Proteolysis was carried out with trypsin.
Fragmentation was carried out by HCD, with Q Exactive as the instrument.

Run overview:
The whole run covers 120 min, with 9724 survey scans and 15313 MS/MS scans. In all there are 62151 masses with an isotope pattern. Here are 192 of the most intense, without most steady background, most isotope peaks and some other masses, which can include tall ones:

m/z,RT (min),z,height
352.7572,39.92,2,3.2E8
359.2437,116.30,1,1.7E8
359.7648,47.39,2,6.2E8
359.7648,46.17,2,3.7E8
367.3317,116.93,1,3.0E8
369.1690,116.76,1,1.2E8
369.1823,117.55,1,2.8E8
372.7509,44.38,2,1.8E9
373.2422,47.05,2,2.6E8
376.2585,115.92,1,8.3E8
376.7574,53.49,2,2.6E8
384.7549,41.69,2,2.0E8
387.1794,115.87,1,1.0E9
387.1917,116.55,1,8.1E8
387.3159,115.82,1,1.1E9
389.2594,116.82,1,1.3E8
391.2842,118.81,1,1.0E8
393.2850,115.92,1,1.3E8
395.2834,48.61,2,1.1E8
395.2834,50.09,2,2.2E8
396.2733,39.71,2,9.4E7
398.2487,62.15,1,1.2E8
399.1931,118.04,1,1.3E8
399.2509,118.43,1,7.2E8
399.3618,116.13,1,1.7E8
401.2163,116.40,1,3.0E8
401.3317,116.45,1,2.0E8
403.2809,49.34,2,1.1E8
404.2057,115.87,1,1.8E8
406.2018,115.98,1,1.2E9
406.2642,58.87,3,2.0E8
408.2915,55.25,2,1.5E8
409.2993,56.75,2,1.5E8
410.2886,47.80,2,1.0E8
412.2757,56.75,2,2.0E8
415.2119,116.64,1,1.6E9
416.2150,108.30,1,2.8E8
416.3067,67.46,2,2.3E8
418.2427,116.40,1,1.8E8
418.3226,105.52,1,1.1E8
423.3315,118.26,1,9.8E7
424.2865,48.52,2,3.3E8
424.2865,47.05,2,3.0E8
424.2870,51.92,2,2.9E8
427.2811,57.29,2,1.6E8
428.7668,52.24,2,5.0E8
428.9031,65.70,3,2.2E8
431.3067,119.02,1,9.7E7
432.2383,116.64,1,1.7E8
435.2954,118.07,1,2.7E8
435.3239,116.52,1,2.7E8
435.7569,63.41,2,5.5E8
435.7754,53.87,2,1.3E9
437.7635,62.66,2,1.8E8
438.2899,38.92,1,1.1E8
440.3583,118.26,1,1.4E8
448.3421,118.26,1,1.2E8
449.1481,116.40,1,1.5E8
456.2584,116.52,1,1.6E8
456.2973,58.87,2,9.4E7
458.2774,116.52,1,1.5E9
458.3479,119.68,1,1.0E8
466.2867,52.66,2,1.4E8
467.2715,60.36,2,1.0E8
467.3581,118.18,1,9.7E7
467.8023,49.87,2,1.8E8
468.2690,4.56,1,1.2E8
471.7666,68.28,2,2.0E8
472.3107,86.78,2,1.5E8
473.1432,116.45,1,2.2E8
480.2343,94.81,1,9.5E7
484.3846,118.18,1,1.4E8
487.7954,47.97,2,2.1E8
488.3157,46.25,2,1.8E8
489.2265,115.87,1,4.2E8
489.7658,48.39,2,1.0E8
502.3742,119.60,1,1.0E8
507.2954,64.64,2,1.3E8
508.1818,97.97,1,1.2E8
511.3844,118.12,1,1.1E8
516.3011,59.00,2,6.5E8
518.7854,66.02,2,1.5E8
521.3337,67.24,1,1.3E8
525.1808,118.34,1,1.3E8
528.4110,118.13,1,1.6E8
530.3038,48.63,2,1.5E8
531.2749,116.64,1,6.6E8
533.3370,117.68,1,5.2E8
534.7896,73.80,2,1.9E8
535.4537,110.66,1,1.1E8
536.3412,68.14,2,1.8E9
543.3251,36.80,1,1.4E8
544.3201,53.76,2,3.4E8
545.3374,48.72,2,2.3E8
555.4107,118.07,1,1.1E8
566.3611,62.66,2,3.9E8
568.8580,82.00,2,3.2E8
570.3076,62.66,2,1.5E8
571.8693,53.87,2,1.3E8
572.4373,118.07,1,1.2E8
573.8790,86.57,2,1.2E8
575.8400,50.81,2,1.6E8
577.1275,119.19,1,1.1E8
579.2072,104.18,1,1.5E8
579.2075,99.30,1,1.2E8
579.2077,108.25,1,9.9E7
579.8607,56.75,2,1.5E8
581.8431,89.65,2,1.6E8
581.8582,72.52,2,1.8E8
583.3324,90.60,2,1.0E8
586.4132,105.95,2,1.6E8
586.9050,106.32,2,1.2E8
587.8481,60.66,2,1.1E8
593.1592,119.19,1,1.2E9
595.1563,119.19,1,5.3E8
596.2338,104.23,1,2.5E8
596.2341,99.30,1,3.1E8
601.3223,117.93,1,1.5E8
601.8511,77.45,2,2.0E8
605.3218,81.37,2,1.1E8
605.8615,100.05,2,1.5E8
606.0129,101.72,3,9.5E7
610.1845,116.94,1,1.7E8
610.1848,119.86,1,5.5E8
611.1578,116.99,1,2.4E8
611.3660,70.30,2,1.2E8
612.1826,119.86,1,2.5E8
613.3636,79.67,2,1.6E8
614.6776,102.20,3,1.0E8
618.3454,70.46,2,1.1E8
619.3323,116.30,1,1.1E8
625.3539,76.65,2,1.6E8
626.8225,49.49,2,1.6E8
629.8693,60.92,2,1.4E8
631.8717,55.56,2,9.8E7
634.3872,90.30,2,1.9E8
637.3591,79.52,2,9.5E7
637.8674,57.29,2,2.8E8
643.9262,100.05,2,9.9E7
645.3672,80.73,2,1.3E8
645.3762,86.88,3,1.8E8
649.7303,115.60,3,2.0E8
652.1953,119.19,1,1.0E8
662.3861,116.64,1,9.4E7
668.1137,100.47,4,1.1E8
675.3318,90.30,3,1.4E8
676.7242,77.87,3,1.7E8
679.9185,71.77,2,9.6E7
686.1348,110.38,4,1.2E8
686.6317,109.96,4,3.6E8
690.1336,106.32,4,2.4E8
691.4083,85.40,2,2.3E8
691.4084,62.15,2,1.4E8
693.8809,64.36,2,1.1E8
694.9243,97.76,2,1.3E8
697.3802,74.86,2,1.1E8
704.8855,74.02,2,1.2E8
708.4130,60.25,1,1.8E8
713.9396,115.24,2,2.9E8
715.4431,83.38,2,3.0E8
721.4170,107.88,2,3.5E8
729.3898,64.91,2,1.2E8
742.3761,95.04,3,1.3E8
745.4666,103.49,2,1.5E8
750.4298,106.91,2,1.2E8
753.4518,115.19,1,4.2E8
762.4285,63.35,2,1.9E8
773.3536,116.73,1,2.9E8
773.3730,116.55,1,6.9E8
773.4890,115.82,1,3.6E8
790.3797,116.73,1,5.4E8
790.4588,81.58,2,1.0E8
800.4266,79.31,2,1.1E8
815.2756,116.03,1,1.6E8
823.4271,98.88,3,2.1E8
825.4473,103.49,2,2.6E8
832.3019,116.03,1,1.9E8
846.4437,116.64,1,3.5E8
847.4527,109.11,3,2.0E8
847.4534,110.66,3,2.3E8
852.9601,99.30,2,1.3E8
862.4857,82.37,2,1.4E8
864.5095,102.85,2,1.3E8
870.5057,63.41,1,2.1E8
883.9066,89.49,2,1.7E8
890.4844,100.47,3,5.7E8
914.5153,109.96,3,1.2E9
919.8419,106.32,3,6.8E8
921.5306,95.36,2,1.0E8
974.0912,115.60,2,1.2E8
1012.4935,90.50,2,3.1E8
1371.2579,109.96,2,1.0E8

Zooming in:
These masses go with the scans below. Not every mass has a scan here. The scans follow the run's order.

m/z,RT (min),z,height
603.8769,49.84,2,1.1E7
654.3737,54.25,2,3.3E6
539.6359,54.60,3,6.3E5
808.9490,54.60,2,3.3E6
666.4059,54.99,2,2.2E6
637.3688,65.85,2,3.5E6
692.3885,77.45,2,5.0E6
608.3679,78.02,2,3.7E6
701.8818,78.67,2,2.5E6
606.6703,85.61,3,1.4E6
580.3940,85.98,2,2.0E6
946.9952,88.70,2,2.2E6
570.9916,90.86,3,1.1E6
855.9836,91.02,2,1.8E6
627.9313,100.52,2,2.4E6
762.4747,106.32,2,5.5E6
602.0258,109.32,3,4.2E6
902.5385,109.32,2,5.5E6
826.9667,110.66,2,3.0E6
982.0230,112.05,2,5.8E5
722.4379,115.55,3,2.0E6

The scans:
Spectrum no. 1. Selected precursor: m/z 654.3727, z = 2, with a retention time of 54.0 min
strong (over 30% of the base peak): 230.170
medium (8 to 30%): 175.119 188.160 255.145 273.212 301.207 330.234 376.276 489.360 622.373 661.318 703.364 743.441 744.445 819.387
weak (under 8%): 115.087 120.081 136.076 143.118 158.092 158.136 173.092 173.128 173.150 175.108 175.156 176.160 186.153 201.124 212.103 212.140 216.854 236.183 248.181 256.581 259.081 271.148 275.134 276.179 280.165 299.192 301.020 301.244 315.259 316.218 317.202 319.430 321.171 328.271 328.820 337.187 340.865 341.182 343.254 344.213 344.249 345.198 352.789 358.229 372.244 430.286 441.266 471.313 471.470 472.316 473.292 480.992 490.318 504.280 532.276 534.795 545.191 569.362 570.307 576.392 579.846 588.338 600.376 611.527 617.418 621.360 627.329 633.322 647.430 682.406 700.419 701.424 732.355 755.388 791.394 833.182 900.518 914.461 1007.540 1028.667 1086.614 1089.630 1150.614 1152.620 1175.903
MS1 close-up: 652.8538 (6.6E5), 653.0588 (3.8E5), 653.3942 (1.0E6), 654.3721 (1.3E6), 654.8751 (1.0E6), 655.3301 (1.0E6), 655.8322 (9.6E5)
Explained peaks: tag ion at 230.170, y1 at 376.276, b1 at 301.207, b4 at 661.318, a1 at 273.212, b6 at 819.387, y2 at 489.360, b5 at 732.355, y3 at 576.392, b3 at 532.276, b2 at 372.244, a4 at 633.322, y7 at 1007.540, y4 at 647.430, a2 at 344.249, a6 at 791.394, b7-H2O at 914.461
Best match: [+229.1629]-AAC[+57.0215]EASLK[+229.1629] (prob. 0.99)

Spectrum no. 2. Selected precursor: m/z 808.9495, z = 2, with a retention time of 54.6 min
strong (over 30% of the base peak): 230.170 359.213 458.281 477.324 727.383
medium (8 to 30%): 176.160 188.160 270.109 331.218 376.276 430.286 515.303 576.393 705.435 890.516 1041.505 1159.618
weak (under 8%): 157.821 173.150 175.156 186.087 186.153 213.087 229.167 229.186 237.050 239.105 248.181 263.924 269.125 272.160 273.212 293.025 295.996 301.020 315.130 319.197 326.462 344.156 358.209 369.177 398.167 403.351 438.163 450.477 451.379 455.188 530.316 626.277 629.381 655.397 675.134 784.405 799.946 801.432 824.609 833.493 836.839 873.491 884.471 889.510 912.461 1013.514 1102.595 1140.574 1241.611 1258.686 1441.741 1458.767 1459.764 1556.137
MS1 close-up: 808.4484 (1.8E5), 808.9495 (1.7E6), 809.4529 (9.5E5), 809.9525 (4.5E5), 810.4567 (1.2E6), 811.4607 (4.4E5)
Explained peaks: tag ion at 230.170, b1 at 359.213, b5 at 727.383, y2 at 477.324, b2 at 458.281, a1 at 331.218, y1 at 376.276, y6 at 890.516, b3 at 515.303, y3 at 576.393, y9 at 1159.618, a2 at 430.286, y4 at 705.435, b8 at 1041.505, internal GPD at 270.109, y10 at 1258.686, y8 at 1102.595, b7 at 912.461, b9 at 1140.574, a7 at 884.471, internal PD at 213.087, internal PDGQEV at 626.277, internal GQ at 186.087, internal VGPD at 369.177, y5 at 833.493, b6 at 784.405, b10 at 1241.611, prec-H2O 2+ at 799.946, internal GQE at 315.130, a8 at 1013.514, y6-NH3 at 873.491, internal PDGQ at 398.167
Best match: [+229.1629]-EVGPDGQEVTK[+229.1629] (prob. 0.99)

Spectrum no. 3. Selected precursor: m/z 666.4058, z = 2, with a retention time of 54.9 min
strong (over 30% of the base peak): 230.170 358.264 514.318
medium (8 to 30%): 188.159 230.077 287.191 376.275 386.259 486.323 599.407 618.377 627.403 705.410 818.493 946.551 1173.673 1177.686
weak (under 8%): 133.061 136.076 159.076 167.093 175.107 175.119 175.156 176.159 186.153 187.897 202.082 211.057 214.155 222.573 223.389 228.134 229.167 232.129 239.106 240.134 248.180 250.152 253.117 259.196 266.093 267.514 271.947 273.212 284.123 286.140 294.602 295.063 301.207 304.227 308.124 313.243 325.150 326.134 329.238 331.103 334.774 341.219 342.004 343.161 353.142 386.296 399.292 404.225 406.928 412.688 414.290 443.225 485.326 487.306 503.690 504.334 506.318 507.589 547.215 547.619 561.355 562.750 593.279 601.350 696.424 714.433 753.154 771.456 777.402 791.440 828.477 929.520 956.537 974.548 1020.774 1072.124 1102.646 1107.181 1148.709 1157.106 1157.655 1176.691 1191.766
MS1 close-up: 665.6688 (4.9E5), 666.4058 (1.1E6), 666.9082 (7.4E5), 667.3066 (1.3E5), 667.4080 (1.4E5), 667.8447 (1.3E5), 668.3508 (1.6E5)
Explained peaks: tag ion at 230.170, b3 at 514.318, a2 at 358.264, b2 at 386.259, b1 at 287.191, y1 at 376.275, a3 at 486.323, y5 at 705.410, b4 at 627.403, y4 at 618.377, y6 at 818.493, a4 at 599.407, y7 at 946.551, a1 at 259.196, b5 at 714.433, y3 at 561.355, y2 at 504.334, b6 at 771.456, b7 at 828.477, b8 at 956.537, y7-NH3 at 929.520, internal SGG at 202.082, b5-H2O at 696.424, y4-NH3 at 601.350, y2-NH3 at 487.306, internal VQ at 228.134, internal VQL at 341.219
Best match: [+229.1629]-GVQLSGGQK[+229.1629] (prob. 0.50); alternatively [+229.1629]-GVQISGGQK[+229.1629] (prob. 0.50)
The sequence fits with Ile and with Leu.

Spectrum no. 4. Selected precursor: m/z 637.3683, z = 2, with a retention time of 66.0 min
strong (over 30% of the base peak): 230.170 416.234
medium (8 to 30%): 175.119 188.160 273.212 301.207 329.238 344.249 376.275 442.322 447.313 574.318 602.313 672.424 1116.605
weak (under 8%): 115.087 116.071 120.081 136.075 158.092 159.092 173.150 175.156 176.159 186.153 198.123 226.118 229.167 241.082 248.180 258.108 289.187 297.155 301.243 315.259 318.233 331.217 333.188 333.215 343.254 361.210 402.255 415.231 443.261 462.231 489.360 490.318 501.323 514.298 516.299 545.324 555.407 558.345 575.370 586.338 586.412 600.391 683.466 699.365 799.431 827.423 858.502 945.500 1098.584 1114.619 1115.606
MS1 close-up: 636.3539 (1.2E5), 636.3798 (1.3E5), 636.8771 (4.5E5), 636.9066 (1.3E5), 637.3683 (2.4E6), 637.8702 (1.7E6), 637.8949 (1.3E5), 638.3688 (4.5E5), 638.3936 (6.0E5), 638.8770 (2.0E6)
Explained peaks: tag ion at 230.170, b2 at 416.234, y4 at 672.424, y1 at 376.275, b1 at 301.207, b3 at 602.313, y2 at 447.313, a1 at 273.212, a3 at 574.318, y5 at 858.502, internal PQ at 226.118, y3 at 575.370, b5 at 827.423, immonium W at 159.092, internal PQA at 297.155, a5 at 799.431, y3-NH3 at 558.345, internal PQ-CO at 198.123, b4 at 699.365
Best match: [+229.1629]-ADWPQAK[+229.1629] (prob. 0.90)

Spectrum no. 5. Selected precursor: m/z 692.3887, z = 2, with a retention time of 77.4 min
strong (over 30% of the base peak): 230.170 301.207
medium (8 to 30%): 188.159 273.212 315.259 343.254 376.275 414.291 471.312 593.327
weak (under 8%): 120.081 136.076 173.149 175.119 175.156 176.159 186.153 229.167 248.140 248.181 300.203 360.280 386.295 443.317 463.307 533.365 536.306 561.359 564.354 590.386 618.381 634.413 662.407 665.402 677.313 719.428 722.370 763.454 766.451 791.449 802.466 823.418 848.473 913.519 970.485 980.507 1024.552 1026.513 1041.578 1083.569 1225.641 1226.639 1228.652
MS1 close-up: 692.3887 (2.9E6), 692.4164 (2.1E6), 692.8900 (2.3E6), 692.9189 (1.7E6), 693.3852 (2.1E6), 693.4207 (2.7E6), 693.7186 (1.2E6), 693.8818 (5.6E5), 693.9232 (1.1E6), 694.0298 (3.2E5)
Explained peaks: tag ion at 230.170, b1 at 301.207, y1 at 376.275, b2 at 414.291, a1 at 273.212, y3 at 593.327, a2 at 386.295, b3 at 561.359, y5 at 823.418, y6 at 970.485, y4 at 722.370, immonium F at 120.081, b5 at 791.449, y7 at 1083.569, a3 at 533.365, b4 at 662.407, y2 at 536.306, a4 at 634.413, a5 at 763.454, b6 at 848.473
Best match: [+229.1629]-AIFTEGC[+57.0215]K[+229.1629] (prob. 0.99)

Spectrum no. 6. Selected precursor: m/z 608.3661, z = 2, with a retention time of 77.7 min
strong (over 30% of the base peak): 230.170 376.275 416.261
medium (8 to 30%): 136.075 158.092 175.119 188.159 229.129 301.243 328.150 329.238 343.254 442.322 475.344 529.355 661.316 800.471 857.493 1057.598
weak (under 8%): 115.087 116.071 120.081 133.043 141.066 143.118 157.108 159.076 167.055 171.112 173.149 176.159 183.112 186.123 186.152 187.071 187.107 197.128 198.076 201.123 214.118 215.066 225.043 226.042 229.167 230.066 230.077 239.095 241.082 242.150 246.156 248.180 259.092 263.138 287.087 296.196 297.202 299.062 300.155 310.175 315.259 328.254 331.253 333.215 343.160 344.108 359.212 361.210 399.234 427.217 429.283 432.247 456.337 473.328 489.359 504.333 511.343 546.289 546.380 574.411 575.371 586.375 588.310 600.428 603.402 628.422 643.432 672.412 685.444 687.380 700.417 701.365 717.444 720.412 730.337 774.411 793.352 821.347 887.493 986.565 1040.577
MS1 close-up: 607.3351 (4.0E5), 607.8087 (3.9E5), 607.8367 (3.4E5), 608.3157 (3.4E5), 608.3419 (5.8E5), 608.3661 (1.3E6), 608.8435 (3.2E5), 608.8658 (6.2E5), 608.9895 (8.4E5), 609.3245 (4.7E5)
Explained peaks: tag ion at 230.170, y4 at 416.261, y1 at 175.119, b1 at 329.238, a1 at 301.243, b6 at 800.471, b7 at 857.493, y2-NH3 at 229.129, b3 at 529.355, b2 at 442.322, y1-NH3 at 158.092, y9 at 887.493, b4 at 628.422, b3-H2O at 511.343, y2 at 246.156, y8 at 774.411, b5 at 685.444, y4-NH3 at 399.234, internal GDG at 230.077, a4 at 600.428, internal GDGI at 343.160, y6 at 588.310, y1-H2O at 157.108, internal GIA at 242.150, y7 at 687.380
Best match: [+229.1629]-VLSVGDGIAR (prob. 0.99)

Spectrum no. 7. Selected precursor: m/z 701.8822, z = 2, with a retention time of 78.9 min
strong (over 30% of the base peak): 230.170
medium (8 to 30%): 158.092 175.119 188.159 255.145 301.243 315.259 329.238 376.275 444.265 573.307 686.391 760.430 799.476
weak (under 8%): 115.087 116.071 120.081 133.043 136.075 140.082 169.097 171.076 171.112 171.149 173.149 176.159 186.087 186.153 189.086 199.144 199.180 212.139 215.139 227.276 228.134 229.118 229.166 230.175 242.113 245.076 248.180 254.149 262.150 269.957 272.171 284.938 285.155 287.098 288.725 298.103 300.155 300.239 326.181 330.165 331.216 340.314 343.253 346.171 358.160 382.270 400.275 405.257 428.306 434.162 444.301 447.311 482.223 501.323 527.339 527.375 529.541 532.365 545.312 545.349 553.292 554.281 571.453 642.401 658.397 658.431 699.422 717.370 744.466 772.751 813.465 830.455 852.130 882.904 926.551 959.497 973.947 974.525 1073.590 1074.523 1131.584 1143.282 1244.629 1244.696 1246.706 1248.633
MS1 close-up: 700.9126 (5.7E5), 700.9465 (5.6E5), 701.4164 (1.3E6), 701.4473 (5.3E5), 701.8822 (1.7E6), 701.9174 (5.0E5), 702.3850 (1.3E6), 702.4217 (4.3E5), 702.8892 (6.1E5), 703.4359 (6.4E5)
Explained peaks: tag ion at 230.170, b3 at 573.307, b4 at 686.391, y1 at 175.119, a1 at 301.243, y2-NH3 at 255.145, b1 at 329.238, b2 at 444.265, y1-NH3 at 158.092, b5 at 799.476, y2 at 272.171, y8 at 959.497, internal DEI at 358.160, a3 at 545.312, y7 at 830.455, y9 at 1074.523, immonium C(cam) at 133.043, y6 at 717.370, b8 at 1131.584, a4 at 658.397, y3-NH3 at 326.181
Best match: [+229.1629]-VDEIITC[+57.0215]APR (prob. 0.99)

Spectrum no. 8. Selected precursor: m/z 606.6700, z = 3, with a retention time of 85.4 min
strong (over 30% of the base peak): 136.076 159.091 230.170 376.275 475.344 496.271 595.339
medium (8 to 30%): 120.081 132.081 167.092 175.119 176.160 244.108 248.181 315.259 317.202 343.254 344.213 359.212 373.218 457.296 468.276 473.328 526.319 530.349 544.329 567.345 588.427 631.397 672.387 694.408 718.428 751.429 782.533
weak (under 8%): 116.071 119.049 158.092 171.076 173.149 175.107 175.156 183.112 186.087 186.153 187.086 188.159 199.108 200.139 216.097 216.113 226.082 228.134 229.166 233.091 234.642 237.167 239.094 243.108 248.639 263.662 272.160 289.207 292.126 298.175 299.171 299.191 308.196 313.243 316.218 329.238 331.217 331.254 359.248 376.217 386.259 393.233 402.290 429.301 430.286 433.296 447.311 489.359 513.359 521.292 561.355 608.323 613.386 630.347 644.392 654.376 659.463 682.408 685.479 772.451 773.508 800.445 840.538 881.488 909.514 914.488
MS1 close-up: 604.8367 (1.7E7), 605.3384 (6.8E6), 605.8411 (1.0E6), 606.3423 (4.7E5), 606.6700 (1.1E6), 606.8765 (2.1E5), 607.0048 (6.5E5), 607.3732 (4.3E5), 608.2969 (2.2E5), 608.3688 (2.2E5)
Explained peaks: tag ion at 230.170, y1 at 376.275, b2 at 496.271, immonium W at 159.091, immonium Y at 136.076, b3 at 595.339, b1 at 359.212, y2 at 473.328, y3 at 530.349, b5 at 751.429, b4 at 694.408, y5 at 718.428, a2 at 468.276, y4 at 631.397, internal GW at 244.108, a3 at 567.345, internal GW-CO at 216.113, a1 at 331.217, b2 2+ at 248.639, y2 2+ at 237.167, b5 2+ at 376.217, y1-NH3 at 359.248, b3 2+ at 298.175, y4-H2O at 613.386, y6 at 881.488
Best match: [+229.1629]-EHVVGWYSTGPK[+229.1629] (prob. 0.99)

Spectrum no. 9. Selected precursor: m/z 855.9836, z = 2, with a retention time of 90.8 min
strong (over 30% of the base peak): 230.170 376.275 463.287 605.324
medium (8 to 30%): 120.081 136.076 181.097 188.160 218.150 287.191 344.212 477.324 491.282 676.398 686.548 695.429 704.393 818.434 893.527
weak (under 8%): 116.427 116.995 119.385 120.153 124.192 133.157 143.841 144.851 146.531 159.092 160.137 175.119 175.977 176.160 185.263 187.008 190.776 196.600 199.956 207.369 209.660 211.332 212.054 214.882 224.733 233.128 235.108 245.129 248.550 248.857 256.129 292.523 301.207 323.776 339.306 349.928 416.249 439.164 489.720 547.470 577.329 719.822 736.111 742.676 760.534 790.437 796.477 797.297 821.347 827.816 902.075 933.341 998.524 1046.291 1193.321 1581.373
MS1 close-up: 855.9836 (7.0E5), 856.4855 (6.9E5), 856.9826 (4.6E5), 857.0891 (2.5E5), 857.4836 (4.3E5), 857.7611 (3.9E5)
Explained peaks: tag ion at 230.170, b4 at 605.324, y1 at 376.275, a3 at 463.287, b5 at 704.393, a5 at 676.398, b6 at 818.434, y6 at 893.527, b1 at 287.191, b2 at 344.212, y2 at 477.324, y4 at 695.429, immonium F at 120.081, b3 at 491.282, a4 at 577.329, y5 at 796.477, b8-H2O at 998.524, a6 at 790.437
Best match: [+229.1629]-GGFNVNPTAFTK[+229.1629] (prob. 0.99)

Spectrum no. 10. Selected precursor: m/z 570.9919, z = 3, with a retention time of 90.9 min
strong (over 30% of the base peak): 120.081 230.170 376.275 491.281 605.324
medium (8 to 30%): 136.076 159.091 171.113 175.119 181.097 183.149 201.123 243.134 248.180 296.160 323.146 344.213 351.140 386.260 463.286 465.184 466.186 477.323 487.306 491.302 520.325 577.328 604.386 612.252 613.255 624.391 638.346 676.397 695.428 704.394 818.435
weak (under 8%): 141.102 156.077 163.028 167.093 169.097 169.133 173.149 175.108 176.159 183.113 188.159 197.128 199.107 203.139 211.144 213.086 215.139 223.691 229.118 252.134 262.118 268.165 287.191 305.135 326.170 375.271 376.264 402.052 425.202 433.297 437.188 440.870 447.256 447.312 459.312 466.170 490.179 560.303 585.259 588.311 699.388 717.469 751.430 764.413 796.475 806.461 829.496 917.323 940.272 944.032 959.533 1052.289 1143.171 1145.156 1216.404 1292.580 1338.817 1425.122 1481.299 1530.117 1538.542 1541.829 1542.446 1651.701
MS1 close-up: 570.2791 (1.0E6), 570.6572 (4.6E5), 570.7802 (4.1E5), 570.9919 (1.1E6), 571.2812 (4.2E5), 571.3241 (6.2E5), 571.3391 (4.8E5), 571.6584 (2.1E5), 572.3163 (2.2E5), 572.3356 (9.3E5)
The same neutral mass as scan 9, in a different charge state and at about the same time. Recurring here: that scan's b3, b4, b5, b6, y1, y2, y4 and y5.
Explained peaks: tag ion at 230.170, immonium F at 120.081, y1 at 376.275, b4 at 605.324, b3 at 491.281, y2 at 477.323, a3 at 463.286, y3 at 624.391, b2 at 344.213, b5 at 704.394, a5 at 676.397, b6 at 818.435, a4 at 577.328, y4 at 695.428, b1 at 287.191, y5 at 796.475, y2-H2O at 459.312
Best match: [+229.1629]-GGFNVNPTAFTK[+229.1629] (prob. 0.99)

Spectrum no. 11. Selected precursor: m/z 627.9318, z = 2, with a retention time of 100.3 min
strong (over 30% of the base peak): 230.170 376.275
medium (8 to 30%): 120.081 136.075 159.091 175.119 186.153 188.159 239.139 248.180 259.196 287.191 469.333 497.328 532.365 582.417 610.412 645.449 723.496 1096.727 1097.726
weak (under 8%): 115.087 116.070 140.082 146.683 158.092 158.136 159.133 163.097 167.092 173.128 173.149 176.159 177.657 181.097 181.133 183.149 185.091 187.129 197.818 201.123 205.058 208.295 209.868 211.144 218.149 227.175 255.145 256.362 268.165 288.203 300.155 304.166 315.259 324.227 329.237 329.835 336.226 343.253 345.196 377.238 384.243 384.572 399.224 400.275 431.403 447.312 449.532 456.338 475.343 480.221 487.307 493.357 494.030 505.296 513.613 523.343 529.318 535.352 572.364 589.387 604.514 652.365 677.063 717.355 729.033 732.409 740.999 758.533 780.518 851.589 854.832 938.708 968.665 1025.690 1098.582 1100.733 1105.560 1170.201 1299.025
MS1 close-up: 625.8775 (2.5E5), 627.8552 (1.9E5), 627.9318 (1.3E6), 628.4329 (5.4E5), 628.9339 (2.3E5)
Explained peaks: tag ion at 230.170, y1 at 376.275, b4 at 610.412, b3 at 497.328, y3 at 532.365, b1 at 287.191, a3 at 469.333, y4 at 645.449, a4 at 582.417, b5 at 723.496, a1 at 259.196, y2 at 475.343, y5 at 758.533, b6 at 780.518, internal PLL at 324.227, y7 at 968.665, b2 at 384.243
Best match: [+229.1629]-GPLLLGVK[+229.1629] (prob. 0.90)

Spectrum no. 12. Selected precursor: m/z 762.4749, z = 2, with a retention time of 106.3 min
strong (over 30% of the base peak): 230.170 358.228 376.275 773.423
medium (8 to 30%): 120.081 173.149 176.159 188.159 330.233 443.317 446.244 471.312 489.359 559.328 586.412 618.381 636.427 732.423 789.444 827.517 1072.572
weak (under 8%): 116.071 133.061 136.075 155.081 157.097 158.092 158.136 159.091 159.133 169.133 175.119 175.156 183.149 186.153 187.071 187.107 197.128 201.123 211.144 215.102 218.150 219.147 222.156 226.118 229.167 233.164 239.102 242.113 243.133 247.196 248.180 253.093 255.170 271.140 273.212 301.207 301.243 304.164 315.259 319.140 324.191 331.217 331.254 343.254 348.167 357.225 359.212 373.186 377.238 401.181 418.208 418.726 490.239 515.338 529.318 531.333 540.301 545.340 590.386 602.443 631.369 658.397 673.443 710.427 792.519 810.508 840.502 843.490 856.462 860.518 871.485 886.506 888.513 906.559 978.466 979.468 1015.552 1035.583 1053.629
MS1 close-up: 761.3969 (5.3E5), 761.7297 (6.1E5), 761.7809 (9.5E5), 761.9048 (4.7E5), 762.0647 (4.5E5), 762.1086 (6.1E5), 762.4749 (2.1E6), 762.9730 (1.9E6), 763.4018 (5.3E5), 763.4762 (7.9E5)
Explained peaks: tag ion at 230.170, b1 at 358.228, y1 at 376.275, a1 at 330.233, immonium F at 120.081, b2 at 471.312, y2 at 489.359, b5 at 789.444, y3 at 636.427, a2 at 443.317, b4 at 732.423, b3 at 618.381, b6 at 888.513, a6 at 860.518, y5 at 792.519, internal NGV at 271.140, y6 at 906.559, internal FNG at 319.140, b7 at 1035.583, b6-NH3 at 871.485, a3 at 590.386, internal FNGV at 418.208, y7 at 1053.629, internal GVF at 304.164
Best match: [+229.1629]-QIFNGVFLK[+229.1629] (prob. 0.99)

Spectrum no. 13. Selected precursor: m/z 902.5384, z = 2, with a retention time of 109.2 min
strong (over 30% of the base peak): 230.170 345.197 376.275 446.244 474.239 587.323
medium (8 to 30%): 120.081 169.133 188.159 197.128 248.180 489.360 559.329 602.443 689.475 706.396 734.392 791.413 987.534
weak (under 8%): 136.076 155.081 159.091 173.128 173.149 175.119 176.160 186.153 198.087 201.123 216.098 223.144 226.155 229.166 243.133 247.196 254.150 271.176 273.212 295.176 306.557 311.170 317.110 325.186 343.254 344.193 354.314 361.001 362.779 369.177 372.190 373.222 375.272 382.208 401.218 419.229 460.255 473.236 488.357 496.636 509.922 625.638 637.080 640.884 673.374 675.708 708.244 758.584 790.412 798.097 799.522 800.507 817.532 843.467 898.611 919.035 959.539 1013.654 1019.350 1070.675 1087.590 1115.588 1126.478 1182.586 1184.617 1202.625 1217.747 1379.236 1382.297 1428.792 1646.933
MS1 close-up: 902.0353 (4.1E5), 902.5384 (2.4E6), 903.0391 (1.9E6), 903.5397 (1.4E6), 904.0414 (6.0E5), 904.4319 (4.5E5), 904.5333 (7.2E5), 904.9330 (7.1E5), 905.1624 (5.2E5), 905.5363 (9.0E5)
Explained peaks: b2 at 474.239, tag ion at 230.170, y1 at 376.275, b1 at 345.197, b3 at 587.323, a2 at 446.244, y2 at 489.360, b5 at 791.413, b4 at 734.392, a3 at 559.329, internal PV-CO at 169.133, y4 at 689.475, y3 at 602.443, b7 at 987.534, immonium F at 120.081, a4 at 706.396, internal PV at 197.128, internal GP at 155.081, a7 at 959.539, internal PVQ at 325.186, y7 at 1013.654, y8 at 1070.675, y5 at 817.532, y9 at 1217.747, y5-NH3 at 800.507, b9-H2O at 1184.617, b11 at 1428.792, internal QS-H2O at 198.087, internal SI-CO at 173.128, y5-H2O at 799.522, b9 at 1202.625, a8 at 1087.590, internal QS at 216.098, internal GPVQ at 382.208, internal GPV at 254.150, b8 at 1115.588, internal FGPV at 401.218, internal EI at 243.133, internal SI at 201.123
Best match: [+229.1629]-DEIFGPVQSILK[+229.1629] (prob. 0.99)

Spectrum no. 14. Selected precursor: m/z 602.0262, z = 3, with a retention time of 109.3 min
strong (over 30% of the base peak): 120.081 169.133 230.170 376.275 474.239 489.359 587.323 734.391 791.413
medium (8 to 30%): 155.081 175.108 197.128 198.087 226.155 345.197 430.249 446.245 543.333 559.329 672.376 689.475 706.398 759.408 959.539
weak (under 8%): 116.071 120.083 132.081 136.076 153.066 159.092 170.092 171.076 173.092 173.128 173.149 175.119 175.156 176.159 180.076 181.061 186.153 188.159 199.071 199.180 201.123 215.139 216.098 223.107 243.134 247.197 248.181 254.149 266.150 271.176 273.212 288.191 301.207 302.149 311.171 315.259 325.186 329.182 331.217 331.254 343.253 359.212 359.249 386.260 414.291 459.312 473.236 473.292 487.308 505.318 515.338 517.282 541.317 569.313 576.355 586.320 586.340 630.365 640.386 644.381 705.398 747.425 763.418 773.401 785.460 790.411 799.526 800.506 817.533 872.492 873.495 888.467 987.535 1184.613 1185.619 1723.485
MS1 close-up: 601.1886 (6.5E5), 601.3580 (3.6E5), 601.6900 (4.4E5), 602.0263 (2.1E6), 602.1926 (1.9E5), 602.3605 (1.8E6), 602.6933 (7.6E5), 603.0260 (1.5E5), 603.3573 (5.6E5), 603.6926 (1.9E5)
The same neutral mass as scan 13, at another charge and at about the same time. Recurring here: scan 13's b3, b4, b5, b7, y1, y2, y4 and y5.
Explained peaks: y2 at 489.359, b5 at 791.413, b2 at 474.239, y1 at 376.275, tag ion at 230.170, b3 at 587.323, immonium F at 120.081, internal PV-CO at 169.133, b4 at 734.391, b1 at 345.197, y4 at 689.475, internal GP at 155.081, a2 at 446.245, internal QS-H2O at 198.087, a3 at 559.329, a4 at 706.398, a7 at 959.539, internal PV at 197.128, internal SI-CO at 173.128, b3-H2O at 569.313, b6 at 888.467, internal QS at 216.098, b7 at 987.535, y5-NH3 at 800.506, internal PVQ at 325.186, y5 at 817.533, internal QSI-H2O at 311.171, internal GPV at 254.149, internal SI at 201.123, y1-NH3 at 359.249, a5 at 763.418, b5-H2O at 773.401, internal EI at 243.134, internal FGP at 302.149, y5-H2O at 799.526, internal QSI at 329.182, internal EI-CO at 215.139, b9-H2O M+1 at 1185.619, b9-H2O at 1184.613
Best match: [+229.1629]-DEIFGPVQSILK[+229.1629] (prob. 0.99)

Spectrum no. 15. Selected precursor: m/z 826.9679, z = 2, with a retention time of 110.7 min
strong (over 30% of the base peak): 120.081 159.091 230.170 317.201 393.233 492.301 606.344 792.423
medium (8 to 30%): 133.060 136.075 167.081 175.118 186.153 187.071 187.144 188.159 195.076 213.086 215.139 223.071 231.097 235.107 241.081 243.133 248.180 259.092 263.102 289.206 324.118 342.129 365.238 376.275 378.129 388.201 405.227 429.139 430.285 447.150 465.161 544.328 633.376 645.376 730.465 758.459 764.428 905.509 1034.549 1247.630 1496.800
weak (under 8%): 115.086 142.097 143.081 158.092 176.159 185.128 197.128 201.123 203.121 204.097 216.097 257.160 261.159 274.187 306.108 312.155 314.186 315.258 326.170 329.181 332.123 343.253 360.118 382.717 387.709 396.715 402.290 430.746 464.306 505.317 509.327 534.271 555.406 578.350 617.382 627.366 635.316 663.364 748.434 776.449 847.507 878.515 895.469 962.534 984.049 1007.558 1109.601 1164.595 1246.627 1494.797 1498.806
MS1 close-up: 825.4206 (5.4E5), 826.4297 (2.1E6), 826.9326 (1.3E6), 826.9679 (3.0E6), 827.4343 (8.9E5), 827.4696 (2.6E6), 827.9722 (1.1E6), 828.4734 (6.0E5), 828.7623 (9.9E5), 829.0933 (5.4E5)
Explained peaks: tag ion at 230.170, immonium F at 120.081, b1 at 317.201, y1 at 175.118, b4 at 645.376, b5 at 758.459, b3 at 544.328, a1 at 289.206, y3 at 405.227, b2 at 430.285, y3-NH3 at 388.201, a5 at 730.465, b4-H2O at 627.366, a4 at 617.382, internal INT at 329.181, a2 at 402.290, y9 at 1109.601, y1-NH3 at 158.092, y2-NH3 at 257.160, y7 at 895.469, y4 at 534.271, y5 at 635.316, y2 at 274.187
Best match: [+229.1629]-SINTLFLTEMVR (prob. 0.99)

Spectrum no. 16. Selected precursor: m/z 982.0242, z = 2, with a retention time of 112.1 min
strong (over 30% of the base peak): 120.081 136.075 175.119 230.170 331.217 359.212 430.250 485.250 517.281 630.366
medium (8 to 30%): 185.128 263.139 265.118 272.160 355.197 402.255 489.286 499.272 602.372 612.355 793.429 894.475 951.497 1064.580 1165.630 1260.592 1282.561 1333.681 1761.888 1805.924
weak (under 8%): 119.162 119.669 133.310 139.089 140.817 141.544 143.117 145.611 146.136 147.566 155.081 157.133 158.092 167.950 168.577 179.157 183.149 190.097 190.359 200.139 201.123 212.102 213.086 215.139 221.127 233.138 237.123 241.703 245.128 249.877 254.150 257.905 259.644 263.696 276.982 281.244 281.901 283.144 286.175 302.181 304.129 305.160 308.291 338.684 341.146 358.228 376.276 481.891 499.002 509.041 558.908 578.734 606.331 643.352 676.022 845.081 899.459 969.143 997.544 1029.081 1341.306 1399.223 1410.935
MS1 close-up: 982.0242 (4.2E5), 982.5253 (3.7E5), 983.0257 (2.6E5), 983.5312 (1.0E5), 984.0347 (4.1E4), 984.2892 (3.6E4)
Explained peaks: b3 at 517.281, tag ion at 230.170, immonium Y at 136.075, b1 at 359.212, b2 at 430.250, a1 at 331.217, b4 at 630.366, y1 at 175.119, immonium F at 120.081, y3 at 485.250, b7 at 951.497, b5 at 793.429, b6 at 894.475, b3-H2O at 499.272, a3 at 489.286, a2 at 402.255, y11 at 1333.681, internal IA at 185.128, b8 at 1064.580, internal YT at 265.118, b4-H2O at 612.355, internal ASI at 272.160, b9 at 1165.630, a4 at 602.372, internal YT-CO at 237.123, y7 at 899.459, y2-NH3 at 305.160, internal IT at 215.139, internal SI at 201.123, internal IA-CO at 157.133, internal TIA at 286.175, internal ASI-H2O at 254.150, y1-NH3 at 158.092
Best match: [+229.1629]-EASIYTGITIAEYFR (prob. 0.99)

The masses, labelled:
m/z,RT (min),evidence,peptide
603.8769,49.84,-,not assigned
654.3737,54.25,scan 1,[+229.1629]-AAC[+57.0215]EASLK[+229.1629]
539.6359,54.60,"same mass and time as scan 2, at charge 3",[+229.1629]-EVGPDGQEVTK[+229.1629]
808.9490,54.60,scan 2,[+229.1629]-EVGPDGQEVTK[+229.1629]
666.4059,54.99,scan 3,[+229.1629]-GVQLSGGQK[+229.1629] (I or L uncertain)
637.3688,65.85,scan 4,[+229.1629]-ADWPQAK[+229.1629]
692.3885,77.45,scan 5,[+229.1629]-AIFTEGC[+57.0215]K[+229.1629]
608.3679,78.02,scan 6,[+229.1629]-VLSVGDGIAR
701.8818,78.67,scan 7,[+229.1629]-VDEIITC[+57.0215]APR
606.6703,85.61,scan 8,[+229.1629]-EHVVGWYSTGPK[+229.1629]
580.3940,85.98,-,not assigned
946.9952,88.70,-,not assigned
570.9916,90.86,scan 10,[+229.1629]-GGFNVNPTAFTK[+229.1629]
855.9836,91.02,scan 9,[+229.1629]-GGFNVNPTAFTK[+229.1629]
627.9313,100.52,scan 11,[+229.1629]-GPLLLGVK[+229.1629]
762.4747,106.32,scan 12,[+229.1629]-QIFNGVFLK[+229.1629]
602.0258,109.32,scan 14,[+229.1629]-DEIFGPVQSILK[+229.1629]
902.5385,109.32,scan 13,[+229.1629]-DEIFGPVQSILK[+229.1629]
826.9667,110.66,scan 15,[+229.1629]-SINTLFLTEMVR
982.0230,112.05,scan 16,[+229.1629]-EASIYTGITIAEYFR
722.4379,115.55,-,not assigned